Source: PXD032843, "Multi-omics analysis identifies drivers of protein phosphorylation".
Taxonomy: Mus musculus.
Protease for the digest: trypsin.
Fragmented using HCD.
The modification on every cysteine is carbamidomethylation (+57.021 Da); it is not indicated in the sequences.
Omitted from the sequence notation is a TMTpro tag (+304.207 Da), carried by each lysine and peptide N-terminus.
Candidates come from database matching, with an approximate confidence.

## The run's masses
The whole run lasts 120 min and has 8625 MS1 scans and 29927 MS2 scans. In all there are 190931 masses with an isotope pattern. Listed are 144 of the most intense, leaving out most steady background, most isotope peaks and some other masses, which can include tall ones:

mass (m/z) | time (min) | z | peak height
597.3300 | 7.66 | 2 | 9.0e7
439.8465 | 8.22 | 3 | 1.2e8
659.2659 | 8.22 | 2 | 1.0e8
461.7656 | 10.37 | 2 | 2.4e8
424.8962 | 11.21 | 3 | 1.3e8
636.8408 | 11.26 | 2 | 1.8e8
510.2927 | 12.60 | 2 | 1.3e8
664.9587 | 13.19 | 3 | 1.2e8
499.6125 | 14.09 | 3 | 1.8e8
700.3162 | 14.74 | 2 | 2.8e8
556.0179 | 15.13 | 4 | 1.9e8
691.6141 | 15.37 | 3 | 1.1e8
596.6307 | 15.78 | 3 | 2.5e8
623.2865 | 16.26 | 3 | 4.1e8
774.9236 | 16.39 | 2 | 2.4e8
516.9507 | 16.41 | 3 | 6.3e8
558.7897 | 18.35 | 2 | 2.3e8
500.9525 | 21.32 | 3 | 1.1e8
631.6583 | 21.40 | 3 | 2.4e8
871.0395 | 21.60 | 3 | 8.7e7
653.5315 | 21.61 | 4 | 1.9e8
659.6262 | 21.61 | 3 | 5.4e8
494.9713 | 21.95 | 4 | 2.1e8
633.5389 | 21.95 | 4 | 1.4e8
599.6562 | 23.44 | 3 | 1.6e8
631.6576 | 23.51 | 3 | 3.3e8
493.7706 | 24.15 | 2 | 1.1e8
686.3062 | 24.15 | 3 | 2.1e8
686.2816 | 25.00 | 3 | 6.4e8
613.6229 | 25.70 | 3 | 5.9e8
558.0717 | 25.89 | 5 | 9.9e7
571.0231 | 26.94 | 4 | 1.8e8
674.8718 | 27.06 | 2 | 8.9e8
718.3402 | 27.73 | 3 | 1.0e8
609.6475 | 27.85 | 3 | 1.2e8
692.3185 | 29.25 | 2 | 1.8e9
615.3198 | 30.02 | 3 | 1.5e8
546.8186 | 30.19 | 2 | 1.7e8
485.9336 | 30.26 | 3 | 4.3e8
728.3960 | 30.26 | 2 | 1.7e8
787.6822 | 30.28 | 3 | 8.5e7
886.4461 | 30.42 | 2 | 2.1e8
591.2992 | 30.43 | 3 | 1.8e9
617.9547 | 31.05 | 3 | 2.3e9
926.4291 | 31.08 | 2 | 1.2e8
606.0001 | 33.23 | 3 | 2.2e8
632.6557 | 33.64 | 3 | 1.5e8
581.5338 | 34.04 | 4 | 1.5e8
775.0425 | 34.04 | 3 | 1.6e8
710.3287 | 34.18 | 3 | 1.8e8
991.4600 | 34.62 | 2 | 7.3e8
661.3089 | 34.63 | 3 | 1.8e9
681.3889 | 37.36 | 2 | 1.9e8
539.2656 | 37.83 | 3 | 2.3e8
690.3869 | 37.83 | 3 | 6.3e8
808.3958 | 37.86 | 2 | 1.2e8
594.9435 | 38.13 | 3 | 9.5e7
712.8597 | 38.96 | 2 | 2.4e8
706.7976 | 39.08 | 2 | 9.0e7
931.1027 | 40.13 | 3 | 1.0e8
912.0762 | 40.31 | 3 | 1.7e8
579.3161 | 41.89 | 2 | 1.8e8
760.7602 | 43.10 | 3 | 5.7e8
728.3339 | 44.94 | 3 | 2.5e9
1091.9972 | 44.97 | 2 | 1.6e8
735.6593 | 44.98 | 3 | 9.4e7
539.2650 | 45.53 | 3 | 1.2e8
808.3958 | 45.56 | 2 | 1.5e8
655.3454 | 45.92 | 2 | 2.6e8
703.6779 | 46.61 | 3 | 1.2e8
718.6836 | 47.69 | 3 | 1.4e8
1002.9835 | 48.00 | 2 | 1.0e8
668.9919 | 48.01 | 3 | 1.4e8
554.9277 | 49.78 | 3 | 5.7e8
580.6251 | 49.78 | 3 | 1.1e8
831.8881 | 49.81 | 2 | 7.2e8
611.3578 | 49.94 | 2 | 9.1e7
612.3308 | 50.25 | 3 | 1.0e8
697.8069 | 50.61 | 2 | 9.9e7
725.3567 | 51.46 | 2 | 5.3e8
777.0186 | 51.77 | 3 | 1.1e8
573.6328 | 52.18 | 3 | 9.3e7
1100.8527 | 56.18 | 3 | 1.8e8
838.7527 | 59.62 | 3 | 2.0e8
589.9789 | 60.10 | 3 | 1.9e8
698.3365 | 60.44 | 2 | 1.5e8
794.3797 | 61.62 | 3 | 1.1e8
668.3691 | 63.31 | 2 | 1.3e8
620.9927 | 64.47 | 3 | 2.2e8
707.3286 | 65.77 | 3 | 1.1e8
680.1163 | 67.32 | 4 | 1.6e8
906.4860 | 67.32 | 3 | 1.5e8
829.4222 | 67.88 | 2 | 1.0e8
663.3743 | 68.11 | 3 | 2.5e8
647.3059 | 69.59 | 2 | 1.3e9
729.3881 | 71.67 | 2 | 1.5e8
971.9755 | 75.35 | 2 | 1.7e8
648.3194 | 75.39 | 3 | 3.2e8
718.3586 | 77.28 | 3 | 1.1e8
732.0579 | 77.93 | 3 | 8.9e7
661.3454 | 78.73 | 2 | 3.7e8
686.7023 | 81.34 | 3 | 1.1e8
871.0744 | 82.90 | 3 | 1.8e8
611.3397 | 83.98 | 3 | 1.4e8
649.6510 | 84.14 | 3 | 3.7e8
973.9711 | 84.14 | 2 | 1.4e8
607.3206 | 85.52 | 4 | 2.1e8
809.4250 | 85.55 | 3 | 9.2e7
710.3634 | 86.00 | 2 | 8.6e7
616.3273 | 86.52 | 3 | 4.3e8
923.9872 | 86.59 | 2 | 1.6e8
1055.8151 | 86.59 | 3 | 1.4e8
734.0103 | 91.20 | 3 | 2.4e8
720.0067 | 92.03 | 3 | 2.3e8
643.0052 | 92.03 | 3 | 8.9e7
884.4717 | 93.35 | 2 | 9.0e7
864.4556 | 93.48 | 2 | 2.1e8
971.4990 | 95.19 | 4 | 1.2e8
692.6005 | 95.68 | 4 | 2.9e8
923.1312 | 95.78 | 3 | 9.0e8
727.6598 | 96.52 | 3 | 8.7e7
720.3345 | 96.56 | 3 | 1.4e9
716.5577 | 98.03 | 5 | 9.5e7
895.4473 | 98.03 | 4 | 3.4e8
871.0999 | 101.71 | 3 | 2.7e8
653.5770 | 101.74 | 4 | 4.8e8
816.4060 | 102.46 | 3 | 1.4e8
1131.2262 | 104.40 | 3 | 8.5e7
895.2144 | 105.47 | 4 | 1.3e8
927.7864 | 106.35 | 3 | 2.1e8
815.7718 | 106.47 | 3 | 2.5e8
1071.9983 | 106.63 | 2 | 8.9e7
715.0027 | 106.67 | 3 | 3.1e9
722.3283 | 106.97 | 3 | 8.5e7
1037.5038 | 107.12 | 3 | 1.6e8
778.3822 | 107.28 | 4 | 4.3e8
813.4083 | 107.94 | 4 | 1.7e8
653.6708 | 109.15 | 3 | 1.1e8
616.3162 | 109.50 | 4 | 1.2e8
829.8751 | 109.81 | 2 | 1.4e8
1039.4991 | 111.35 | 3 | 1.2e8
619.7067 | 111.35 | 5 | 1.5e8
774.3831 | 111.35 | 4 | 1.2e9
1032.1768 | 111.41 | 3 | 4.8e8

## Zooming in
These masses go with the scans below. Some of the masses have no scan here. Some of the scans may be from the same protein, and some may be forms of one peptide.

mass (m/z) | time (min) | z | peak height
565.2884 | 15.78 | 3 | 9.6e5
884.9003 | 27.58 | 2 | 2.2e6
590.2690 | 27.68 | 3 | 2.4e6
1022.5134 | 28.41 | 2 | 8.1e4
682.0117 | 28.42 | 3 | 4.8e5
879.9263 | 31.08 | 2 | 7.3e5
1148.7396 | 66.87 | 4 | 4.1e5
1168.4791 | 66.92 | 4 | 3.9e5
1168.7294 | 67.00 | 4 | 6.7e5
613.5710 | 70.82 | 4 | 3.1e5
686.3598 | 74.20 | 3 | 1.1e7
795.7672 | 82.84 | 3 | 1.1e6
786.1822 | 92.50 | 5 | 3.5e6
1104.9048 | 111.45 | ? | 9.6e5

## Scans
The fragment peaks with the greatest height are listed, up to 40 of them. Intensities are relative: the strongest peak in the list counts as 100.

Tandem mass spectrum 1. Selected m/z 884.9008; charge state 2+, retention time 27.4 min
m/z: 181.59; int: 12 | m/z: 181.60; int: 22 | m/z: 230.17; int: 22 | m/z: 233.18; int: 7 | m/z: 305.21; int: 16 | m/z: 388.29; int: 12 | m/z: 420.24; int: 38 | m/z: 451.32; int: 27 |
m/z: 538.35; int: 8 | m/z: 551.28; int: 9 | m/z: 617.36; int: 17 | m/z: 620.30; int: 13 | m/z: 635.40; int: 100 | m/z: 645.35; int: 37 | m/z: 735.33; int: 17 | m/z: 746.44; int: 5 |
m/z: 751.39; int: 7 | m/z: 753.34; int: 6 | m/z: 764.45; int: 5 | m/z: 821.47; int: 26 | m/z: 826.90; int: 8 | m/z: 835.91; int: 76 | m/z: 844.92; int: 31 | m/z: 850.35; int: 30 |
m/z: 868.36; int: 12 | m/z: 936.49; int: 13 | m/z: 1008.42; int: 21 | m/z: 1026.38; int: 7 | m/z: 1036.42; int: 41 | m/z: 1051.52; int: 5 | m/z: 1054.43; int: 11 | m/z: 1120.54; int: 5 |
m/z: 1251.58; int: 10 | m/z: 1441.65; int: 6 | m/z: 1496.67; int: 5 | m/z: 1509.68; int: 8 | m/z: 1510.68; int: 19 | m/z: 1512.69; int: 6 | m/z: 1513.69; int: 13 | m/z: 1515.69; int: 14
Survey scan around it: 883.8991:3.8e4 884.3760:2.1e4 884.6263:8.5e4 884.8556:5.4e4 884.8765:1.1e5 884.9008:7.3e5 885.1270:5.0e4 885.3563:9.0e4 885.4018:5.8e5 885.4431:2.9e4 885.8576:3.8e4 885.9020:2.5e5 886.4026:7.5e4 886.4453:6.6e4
Candidate: DMS[+79.9663]DDGEPSK, 99%
Assigned peaks: y3 = 635.40, prec-H3PO4²⁺ = 835.91, b7-H3PO4 = 1036.42, b1 = 420.24, b5-H3PO4 = 850.35, y1 = 451.32, y5 = 821.47, b4-H3PO4 = 735.33, intact tag = 305.21, b3-H3PO4 = 620.30, y6 = 936.49, y9-H3PO4 = 1251.58, b2 = 551.28, y2 = 538.35, y8-H3PO4 = 1120.54, y4 = 764.45, y4-H2O = 746.44, y7 = 1051.52

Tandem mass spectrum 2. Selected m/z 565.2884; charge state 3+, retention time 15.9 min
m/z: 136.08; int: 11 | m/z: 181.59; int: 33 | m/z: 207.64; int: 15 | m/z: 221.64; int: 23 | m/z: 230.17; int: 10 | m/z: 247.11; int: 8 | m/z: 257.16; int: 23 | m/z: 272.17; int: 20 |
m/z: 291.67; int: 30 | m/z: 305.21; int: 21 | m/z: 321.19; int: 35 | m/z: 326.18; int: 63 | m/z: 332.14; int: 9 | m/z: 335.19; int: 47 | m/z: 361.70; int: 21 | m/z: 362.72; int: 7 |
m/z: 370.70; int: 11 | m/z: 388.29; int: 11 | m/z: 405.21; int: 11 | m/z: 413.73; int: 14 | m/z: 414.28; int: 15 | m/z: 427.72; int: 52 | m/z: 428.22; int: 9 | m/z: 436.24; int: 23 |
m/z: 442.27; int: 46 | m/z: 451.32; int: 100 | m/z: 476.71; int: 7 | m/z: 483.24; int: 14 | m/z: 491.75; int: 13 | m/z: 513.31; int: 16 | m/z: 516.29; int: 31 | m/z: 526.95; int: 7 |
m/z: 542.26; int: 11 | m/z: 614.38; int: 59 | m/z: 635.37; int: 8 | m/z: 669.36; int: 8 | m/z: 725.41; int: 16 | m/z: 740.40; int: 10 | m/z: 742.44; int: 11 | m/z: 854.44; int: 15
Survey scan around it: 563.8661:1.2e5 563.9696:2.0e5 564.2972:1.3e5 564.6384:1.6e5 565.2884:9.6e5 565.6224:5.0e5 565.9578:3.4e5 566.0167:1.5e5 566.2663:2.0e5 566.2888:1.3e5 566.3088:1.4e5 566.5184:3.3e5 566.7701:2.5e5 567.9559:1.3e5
Candidate: HAS[+79.9663]SANQYK, 85% or HASS[+79.9663]ANQYK, 10%
Assigned peaks for the leading candidate: y1 = 451.32, y2 = 614.38, b6-H3PO4²⁺ = 427.72, b4-H3PO4²⁺ = 335.19, b1 = 442.27, b3-H3PO4²⁺ = 291.67, b1²⁺ = 221.64, b2²⁺ = 257.16, intact tag = 305.21, b2 = 513.31, y3-NH3 = 725.41, b6-H3PO4 = 854.44, a1 = 414.28, b7-H3PO4²⁺ = 491.75, y3 = 742.44, b5-H3PO4²⁺ = 370.70, imm(Y) = 136.08, b5-H3PO4 = 740.40, b4-H3PO4 = 669.36, b6²⁺ = 476.71

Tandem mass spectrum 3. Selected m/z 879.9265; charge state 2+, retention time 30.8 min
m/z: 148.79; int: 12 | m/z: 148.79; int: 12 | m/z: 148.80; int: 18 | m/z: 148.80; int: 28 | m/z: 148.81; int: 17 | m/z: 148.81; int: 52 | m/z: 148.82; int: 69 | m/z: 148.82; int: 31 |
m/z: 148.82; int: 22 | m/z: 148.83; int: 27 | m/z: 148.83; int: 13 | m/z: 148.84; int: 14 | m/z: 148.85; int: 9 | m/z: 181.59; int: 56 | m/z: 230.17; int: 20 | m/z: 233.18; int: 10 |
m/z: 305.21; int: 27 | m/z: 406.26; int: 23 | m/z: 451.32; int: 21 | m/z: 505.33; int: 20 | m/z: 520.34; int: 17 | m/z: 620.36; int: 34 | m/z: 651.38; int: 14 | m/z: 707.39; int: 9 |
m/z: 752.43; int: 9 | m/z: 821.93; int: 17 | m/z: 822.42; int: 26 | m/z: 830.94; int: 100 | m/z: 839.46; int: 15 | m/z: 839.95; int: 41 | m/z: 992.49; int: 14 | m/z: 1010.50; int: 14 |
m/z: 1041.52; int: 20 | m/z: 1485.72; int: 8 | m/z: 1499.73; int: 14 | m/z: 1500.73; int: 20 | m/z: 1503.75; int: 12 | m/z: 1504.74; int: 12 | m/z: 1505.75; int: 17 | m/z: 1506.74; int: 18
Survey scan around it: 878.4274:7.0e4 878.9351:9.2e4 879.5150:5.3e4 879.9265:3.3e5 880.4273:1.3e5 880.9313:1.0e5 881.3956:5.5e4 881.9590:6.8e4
Candidate: TVDSDSTMS[+79.9663]K, 99%
Assigned peaks: prec-H3PO4²⁺ = 830.94, b3 = 620.36, intact tag = 305.21, b5 = 822.42, b1 = 406.26, y1 = 451.32, y7-H3PO4 = 1041.52, b2 = 505.33, y2-H3PO4 = 520.34, y5-H3PO4 = 839.46, y3-H3PO4 = 651.38, b7 = 1010.50, b7-H2O = 992.49, b4 = 707.39, y4-H3PO4 = 752.43

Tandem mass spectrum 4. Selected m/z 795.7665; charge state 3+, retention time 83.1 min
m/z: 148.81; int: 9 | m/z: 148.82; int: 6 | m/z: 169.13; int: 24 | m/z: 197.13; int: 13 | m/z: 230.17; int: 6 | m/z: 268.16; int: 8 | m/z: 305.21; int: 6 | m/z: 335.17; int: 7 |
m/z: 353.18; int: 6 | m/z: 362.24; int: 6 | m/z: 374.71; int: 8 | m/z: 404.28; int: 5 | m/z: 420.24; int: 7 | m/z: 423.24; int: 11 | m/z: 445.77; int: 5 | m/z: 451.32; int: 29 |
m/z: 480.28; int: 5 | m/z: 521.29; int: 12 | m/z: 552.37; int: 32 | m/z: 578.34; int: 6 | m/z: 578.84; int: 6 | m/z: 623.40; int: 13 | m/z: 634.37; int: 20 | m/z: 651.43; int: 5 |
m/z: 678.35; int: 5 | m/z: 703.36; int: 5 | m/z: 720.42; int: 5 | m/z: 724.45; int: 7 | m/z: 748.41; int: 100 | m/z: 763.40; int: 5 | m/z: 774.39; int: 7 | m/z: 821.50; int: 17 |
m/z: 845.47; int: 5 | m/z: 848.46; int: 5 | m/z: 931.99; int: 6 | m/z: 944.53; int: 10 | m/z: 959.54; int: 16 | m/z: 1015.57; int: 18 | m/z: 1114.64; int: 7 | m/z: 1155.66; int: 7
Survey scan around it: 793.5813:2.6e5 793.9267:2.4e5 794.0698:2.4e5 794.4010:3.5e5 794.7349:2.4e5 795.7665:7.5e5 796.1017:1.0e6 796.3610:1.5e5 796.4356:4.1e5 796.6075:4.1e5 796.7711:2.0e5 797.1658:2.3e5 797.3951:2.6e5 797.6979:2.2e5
Candidate: DTLNPVAVPVSS[+79.9663]PTATK, 90% or DTLNPVAVPVS[+79.9663]SPTATK, 10%
Assigned peaks for the leading candidate: b4 = 748.41, y2 = 552.37, y1 = 451.32, internal-PV-CO = 169.13, b3 = 634.37, b7 = 1015.57, y5 = 821.50, internal-PV = 197.13, y3 = 623.40, b2 = 521.29, b6 = 944.53, internal-PVA = 268.16, b8 = 1114.64, b1 = 420.24, y4 = 724.45, intact tag = 305.21, a4 = 720.42, b5 = 845.47, y6-H3PO4²⁺ = 445.77

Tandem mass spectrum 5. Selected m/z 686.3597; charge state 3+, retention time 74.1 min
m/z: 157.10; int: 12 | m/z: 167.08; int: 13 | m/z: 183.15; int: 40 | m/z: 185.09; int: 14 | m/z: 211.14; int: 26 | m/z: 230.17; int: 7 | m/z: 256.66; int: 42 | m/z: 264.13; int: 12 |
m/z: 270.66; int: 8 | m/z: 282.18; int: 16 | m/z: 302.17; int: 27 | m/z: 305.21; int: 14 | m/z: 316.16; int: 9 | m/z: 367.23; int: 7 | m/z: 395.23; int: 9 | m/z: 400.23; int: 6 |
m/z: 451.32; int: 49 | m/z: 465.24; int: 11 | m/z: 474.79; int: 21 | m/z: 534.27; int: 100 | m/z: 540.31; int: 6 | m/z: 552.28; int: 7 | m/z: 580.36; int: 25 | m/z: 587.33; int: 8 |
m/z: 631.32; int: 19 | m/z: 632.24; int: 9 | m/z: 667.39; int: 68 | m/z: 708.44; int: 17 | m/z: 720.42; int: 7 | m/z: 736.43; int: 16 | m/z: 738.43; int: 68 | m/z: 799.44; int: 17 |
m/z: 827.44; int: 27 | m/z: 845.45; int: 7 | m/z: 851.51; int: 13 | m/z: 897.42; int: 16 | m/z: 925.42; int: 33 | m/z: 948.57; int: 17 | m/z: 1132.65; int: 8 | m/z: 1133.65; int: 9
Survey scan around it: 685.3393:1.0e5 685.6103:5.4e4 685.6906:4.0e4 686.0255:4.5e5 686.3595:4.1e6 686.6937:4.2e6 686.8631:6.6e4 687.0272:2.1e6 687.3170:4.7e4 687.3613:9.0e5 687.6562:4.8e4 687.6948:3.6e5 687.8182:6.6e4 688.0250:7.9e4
Candidate: CS[+79.9663]PPVPSPLASEK, 99%
Assigned peaks: b2-H3PO4 = 534.27, y4 = 738.43, y3 = 667.39, y1 = 451.32, internal-PL-CO = 183.15, b5 = 925.42, b5-H3PO4 = 827.44, internal-PL = 211.14, y2 = 580.36, y6²⁺ = 474.79, b3-H3PO4 = 631.32, y6 = 948.57, a5 = 897.42, internal-PLA = 282.18, intact tag = 305.21, internal-PS = 185.09, y5 = 851.51, internal-PS-H2O = 167.08, internal-PS-CO = 157.10, b1 = 465.24, internal-PSPL = 395.23, y8+i = 1133.65, b2 = 632.24, y8 = 1132.65, y4-H2O = 720.42

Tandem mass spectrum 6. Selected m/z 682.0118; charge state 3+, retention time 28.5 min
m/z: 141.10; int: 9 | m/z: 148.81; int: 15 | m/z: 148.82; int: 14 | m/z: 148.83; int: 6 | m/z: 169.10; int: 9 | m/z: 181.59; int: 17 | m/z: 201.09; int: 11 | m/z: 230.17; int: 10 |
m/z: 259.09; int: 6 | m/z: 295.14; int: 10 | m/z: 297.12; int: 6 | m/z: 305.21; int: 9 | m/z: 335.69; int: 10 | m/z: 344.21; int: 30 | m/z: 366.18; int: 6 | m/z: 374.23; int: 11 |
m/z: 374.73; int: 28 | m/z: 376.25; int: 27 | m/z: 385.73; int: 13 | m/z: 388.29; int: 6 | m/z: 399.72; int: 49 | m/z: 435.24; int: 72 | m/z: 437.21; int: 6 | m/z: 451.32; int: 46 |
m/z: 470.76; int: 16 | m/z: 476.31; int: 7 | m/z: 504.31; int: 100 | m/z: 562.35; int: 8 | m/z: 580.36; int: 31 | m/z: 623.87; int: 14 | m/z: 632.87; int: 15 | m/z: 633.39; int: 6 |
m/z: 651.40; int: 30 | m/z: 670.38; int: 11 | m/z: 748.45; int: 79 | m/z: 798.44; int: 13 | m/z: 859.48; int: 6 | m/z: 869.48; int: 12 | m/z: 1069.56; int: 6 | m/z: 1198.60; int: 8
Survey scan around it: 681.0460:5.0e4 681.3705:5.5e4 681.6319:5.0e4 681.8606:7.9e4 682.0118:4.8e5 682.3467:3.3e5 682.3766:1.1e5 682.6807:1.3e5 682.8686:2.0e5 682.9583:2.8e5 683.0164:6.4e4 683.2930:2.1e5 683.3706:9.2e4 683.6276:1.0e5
Candidate: AQPS[+79.9663]QAAEEPAEK, 99%
Assigned peaks: b2 = 504.31, y4 = 748.45, y1 = 451.32, y2 = 580.36, y3 = 651.40, y4²⁺ = 374.73, b1 = 376.25, b5-H3PO4 = 798.44, b6-H3PO4 = 869.48, b4-H3PO4 = 670.38, internal-AE = 201.09, internal-PA-CO = 141.10, internal-PA = 169.10, intact tag = 305.21, y2-H2O = 562.35, b9-H3PO4 = 1198.60, a2 = 476.31, y5-H2O = 859.48, internal-EE = 259.09, y3-H2O = 633.39, b8-H3PO4 = 1069.56

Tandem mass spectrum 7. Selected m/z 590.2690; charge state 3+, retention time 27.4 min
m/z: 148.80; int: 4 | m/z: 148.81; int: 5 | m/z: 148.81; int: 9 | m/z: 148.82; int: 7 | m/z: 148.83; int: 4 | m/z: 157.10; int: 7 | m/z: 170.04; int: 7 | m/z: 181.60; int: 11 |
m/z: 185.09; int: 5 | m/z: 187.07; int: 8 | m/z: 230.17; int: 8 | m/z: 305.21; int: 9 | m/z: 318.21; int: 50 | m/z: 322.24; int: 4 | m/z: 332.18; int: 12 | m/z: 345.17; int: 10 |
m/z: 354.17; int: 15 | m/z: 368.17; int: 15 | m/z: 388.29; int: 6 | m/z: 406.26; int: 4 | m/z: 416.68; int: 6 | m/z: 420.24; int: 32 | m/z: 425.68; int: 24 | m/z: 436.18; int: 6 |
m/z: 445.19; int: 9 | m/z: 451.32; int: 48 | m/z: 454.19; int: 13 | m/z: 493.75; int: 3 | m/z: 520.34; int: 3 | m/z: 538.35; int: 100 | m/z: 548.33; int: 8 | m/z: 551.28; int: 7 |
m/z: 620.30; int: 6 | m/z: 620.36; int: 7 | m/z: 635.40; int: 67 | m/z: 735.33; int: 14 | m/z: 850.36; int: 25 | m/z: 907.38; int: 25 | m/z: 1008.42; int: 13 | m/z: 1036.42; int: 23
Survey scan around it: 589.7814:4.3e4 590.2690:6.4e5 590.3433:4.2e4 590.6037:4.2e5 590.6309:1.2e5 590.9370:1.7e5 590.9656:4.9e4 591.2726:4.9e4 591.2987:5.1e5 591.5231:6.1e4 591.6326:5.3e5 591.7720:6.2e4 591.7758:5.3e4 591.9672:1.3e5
The same neutral mass as scan 1, in a different charge state and at about the same time. Shared peaks include that scan's b1, b2, y1, y2 and y3.
Candidate: DMS[+79.9663]DDGEPSK, 99%
Assigned peaks: y2 = 538.35, y3 = 635.40, y3²⁺ = 318.21, y1 = 451.32, b1 = 420.24, b6-H3PO4 = 907.38, b5-H3PO4 = 850.36, b7-H3PO4 = 1036.42, b4-H3PO4 = 735.33, intact tag = 305.21, internal-GE = 187.07, internal-PS-CO = 157.10, b2 = 551.28, b3-H3PO4 = 620.30, internal-PS = 185.09, y2-H2O = 520.34

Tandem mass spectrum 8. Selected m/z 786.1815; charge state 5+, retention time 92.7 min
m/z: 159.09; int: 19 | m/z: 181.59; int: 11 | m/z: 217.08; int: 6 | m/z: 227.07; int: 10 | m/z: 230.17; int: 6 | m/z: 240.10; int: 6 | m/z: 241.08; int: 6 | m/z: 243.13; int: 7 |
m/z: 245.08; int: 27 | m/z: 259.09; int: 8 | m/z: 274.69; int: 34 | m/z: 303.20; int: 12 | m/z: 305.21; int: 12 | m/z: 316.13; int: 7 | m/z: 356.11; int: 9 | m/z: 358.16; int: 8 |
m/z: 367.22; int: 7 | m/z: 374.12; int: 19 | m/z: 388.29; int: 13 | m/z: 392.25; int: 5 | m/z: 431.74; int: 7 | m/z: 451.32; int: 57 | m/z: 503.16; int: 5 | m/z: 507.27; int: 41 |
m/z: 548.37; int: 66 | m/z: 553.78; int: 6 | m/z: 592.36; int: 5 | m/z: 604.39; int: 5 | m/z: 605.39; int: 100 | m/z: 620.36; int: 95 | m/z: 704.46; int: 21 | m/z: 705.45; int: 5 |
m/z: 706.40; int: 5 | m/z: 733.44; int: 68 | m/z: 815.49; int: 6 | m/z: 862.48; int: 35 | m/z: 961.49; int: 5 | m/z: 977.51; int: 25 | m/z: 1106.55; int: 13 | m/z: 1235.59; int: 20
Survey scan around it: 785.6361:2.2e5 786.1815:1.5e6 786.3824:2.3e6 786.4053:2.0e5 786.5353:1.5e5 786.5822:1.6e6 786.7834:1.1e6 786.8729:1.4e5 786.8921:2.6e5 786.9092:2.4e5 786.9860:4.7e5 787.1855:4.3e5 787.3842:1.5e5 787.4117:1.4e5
Candidate: SDLIEDEELEDTGKGS[+79.9663]EDEWEQVGPK, 60% or SDLIEDEELEDT[+79.9663]GKGSEDEWEQVGPK, 30%
Assigned peaks for the leading candidate: y3 = 605.39, b3 = 620.36, b4 = 733.44, y2 = 548.37, y1 = 451.32, b2 = 507.27, b5 = 862.48, y2²⁺ = 274.69, internal-ED = 245.08, b6 = 977.51, y4 = 704.46, b8 = 1235.59, imm(W) = 159.09, internal-EDE = 374.12, b7 = 1106.55, y3²⁺ = 303.20, intact tag = 305.21, internal-ED-H2O = 227.07, internal-EDE-H2O = 356.11, internal-EE = 259.09, internal-IED = 358.16, internal-EW = 316.13, internal-IE = 243.13, internal-DT = 217.08, internal-EE-H2O = 241.08, y5-NH3 = 815.49, internal-EDEE = 503.16, b1 = 392.25, internal-DTGK = 706.40, a3 = 592.36

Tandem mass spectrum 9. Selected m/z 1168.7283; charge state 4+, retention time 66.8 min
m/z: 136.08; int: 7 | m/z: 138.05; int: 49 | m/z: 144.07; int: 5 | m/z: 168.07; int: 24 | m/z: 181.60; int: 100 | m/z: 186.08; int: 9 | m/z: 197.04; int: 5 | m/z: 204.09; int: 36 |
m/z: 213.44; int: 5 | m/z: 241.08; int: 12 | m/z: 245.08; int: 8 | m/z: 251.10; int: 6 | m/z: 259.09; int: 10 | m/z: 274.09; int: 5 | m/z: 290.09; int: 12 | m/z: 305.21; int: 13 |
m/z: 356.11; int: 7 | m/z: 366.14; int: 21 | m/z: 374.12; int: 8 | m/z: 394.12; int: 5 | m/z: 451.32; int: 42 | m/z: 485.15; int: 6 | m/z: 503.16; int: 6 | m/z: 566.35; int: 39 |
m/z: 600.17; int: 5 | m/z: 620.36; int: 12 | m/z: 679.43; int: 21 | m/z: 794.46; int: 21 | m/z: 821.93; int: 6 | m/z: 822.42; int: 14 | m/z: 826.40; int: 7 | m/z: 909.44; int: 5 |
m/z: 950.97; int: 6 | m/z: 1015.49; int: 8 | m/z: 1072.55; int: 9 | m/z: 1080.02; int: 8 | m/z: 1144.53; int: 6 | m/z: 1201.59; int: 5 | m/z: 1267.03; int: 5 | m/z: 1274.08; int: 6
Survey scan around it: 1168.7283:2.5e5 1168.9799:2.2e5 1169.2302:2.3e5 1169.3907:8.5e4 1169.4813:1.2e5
Candidate: TVDSDST[+79.9663]MSKEEEEEEEDEEDEEEDY[+79.9663]DLDK at M+1, 50% or TVDSDSTMS[+79.9663]KEEEEEEEDEEDEEEDY[+79.9663]DLDK at M+1, 20% or TVDSDS[+79.9663]TMSKEEEEEEEDEEDEEEDY[+79.9663]DLDK at M+1, 10% or TVDSDST[+79.9663]MS[+79.9663]KEEEEEEEDEEDEEEDYDLDK at M+1, 5%
Assigned peaks for the leading candidate: y1 = 451.32, y2 = 566.35, y3 = 679.43, y4 = 794.46, b5 = 822.42, intact tag = 305.21, b3 = 620.36, b13-H3PO4²⁺ = 1015.49, b14-H3PO4²⁺ = 1080.02, internal-EED = 374.12, imm(Y) = 136.08, internal-EED-H2O = 356.11, b12-H3PO4²⁺ = 950.97, b15-H3PO4²⁺ = 1144.53, b10-H3PO4²⁺ = 821.93, internal-EEED = 503.16, b6 = 909.44

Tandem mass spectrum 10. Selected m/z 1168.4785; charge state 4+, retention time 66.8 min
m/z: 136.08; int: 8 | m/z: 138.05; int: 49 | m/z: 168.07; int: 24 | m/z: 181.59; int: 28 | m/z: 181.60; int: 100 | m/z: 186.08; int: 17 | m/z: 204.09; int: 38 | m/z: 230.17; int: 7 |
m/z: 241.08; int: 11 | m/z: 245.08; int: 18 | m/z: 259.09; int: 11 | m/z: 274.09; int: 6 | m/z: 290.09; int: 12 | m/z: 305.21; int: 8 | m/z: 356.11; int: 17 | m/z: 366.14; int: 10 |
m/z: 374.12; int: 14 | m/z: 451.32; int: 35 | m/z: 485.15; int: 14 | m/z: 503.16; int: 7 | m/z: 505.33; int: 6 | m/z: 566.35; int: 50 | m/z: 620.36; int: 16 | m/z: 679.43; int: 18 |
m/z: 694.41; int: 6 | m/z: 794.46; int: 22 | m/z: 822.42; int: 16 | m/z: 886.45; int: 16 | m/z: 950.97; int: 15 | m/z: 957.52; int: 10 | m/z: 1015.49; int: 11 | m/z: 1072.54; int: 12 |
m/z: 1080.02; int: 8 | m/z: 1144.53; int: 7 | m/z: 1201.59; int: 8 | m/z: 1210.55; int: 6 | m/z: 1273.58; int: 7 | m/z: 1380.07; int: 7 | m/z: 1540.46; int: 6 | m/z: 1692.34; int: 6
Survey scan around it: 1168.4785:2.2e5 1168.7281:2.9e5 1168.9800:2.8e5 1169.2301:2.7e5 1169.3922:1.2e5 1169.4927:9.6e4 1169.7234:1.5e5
Candidate: TVDSDS[+79.9663]TMSKEEEEEEEDEEDEEEDY[+79.9663]DLDK, 45% or TVDSDST[+79.9663]MSKEEEEEEEDEEDEEEDY[+79.9663]DLDK, 25% or TVDSDSTMS[+79.9663]KEEEEEEEDEEDEEEDY[+79.9663]DLDK, 15%
Assigned peaks for the leading candidate: y2 = 566.35, y1 = 451.32, y4 = 794.46, y3 = 679.43, internal-EED-H2O = 356.11, b11-H3PO4²⁺ = 886.45, b3 = 620.36, b5 = 822.42, b12-H3PO4²⁺ = 950.97, internal-EED = 374.12, b13-H3PO4²⁺ = 1015.49, imm(Y) = 136.08, b14-H3PO4²⁺ = 1080.02, intact tag = 305.21, b17-H3PO4²⁺ = 1273.58, b18²⁺ = 1380.07, b15-H3PO4²⁺ = 1144.53, internal-EEED = 503.16, b9-H3PO4 = 1210.55, b2 = 505.33

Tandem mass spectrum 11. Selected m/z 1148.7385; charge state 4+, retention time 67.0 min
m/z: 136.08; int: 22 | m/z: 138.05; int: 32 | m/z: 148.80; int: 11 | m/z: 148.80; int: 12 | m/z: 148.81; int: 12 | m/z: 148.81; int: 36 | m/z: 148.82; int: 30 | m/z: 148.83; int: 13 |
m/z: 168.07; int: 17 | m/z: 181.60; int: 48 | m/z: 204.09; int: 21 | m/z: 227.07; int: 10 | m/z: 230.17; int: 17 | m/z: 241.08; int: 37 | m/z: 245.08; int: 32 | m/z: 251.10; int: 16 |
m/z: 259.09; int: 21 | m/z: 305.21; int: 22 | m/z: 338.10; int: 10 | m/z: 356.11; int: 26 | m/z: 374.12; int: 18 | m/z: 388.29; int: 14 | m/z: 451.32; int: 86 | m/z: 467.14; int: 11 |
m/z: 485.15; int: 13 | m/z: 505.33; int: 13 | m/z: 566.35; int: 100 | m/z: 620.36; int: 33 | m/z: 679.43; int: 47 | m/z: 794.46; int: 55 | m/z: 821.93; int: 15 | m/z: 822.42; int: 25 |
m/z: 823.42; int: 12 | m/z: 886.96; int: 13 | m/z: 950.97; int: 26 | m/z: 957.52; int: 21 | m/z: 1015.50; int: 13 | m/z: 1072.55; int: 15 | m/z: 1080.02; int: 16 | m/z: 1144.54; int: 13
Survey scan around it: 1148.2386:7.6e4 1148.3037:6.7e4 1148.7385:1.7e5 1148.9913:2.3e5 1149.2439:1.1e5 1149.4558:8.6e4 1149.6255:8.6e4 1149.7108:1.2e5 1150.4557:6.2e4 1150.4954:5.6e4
Candidate: TVDSDS[+79.9663]TMSKEEEEEEEDEEDEEEDYDLDK at M+1, 45% or TVDSDST[+79.9663]MSKEEEEEEEDEEDEEEDYDLDK at M+1, 25% or TVDS[+79.9663]DSTMSKEEEEEEEDEEDEEEDYDLDK at M+1, 10% or TVDSDSTMS[+79.9663]KEEEEEEEDEEDEEEDYDLDK at M+1, 10%
Assigned peaks for the leading candidate: y2 = 566.35, y1 = 451.32, y4 = 794.46, y3 = 679.43, internal-EE-H2O = 241.08, b3 = 620.36, internal-ED = 245.08, b12-H3PO4²⁺ = 950.97, internal-EED-H2O = 356.11, intact tag = 305.21, imm(Y) = 136.08, y5 = 957.52, internal-EE = 259.09, internal-EED = 374.12, b14-H3PO4²⁺ = 1080.02, b10-H3PO4²⁺ = 821.93, y6 = 1072.55, b13-H3PO4²⁺ = 1015.50, b15-H3PO4²⁺ = 1144.54, b2 = 505.33, internal-ED-H2O = 227.07

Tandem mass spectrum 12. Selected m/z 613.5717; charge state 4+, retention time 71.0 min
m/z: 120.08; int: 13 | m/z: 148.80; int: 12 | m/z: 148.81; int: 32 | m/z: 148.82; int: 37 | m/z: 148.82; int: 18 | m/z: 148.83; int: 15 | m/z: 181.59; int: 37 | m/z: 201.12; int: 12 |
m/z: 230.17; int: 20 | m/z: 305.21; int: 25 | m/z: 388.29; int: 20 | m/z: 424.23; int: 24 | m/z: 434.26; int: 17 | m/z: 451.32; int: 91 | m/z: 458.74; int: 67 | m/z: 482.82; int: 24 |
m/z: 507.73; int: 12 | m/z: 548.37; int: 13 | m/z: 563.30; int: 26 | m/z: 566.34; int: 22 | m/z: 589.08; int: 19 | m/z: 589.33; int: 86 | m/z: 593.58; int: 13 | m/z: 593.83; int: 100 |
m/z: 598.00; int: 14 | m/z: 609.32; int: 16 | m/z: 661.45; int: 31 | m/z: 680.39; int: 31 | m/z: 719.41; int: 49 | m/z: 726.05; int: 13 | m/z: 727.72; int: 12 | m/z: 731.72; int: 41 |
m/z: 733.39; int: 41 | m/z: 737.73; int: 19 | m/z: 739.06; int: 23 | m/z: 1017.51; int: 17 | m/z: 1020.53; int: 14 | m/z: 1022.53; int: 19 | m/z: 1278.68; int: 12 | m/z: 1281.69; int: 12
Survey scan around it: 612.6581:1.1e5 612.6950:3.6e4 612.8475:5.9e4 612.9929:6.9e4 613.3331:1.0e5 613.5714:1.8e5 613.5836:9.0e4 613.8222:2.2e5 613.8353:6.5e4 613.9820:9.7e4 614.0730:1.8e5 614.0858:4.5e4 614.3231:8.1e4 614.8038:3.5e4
Candidate: EEQRS[+79.9663]PFNDRFPLK, 99%
Assigned peaks: y1 = 451.32, b5-H3PO4²⁺ = 458.74, y9²⁺ = 719.41, y3 = 661.45, b2 = 563.30, intact tag = 305.21, y5²⁺ = 482.82, b4²⁺ = 424.23, prec-H3PO4⁴⁺ = 589.08, b1 = 434.26, prec-NH3⁴⁺ = 609.32, imm(F) = 120.08, b5²⁺ = 507.73

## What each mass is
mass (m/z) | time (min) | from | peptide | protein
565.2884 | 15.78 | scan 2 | HAS[+79.9663]SANQYK (site uncertain) | Afap1l1
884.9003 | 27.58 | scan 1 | DMS[+79.9663]DDGEPSK | Afap1l1
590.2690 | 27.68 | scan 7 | DMS[+79.9663]DDGEPSK | Afap1l1
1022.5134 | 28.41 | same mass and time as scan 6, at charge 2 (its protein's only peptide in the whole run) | AQPS[+79.9663]QAAEEPAEK | Psma1 (rests on one peptide)
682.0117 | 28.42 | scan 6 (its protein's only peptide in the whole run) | AQPS[+79.9663]QAAEEPAEK | Psma1 (rests on one peptide)
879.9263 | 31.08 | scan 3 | TVDSDSTMS[+79.9663]K | Aplp2
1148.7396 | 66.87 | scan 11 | TVDSDS[+79.9663]TMSKEEEEEEEDEEDEEEDYDLDK at M+1 (site uncertain) | Aplp2
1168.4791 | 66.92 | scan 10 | TVDSDS[+79.9663]TMSKEEEEEEEDEEDEEEDY[+79.9663]DLDK (site uncertain) | Aplp2
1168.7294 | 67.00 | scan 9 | TVDSDST[+79.9663]MSKEEEEEEEDEEDEEEDY[+79.9663]DLDK at M+1 (site uncertain) | Aplp2
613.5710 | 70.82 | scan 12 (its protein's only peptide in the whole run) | EEQRS[+79.9663]PFNDRFPLK | Pcf11 (rests on one peptide)
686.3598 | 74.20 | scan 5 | CS[+79.9663]PPVPSPLASEK | Usp10
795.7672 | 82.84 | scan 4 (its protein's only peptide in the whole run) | DTLNPVAVPVSS[+79.9663]PTATK (site uncertain) | Larp4 (rests on one peptide)
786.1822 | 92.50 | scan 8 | SDLIEDEELEDTGKGS[+79.9663]EDEWEQVGPK (site uncertain) | Usp10
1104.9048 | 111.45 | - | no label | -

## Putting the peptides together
- Scans 1, 2 and 7: 2 peptides of Actin filament-associated protein 1-like 1 (Afap1l1, Q8BZI0). These scans cover residues 85-94 and 601-609 of its 768 residues.
- Scans 3, 9, 10 and 11: 2 peptides of Amyloid beta precursor like protein 2 (Aplp2, Q06335). These scans cover residues 208-237 of its 707 residues.
- Scans 5 and 8: 2 peptides of Ubiquitin carboxyl-terminal hydrolase 10 (Usp10, P52479). These scans cover residues 358-370 and 555-580 of its 792 residues.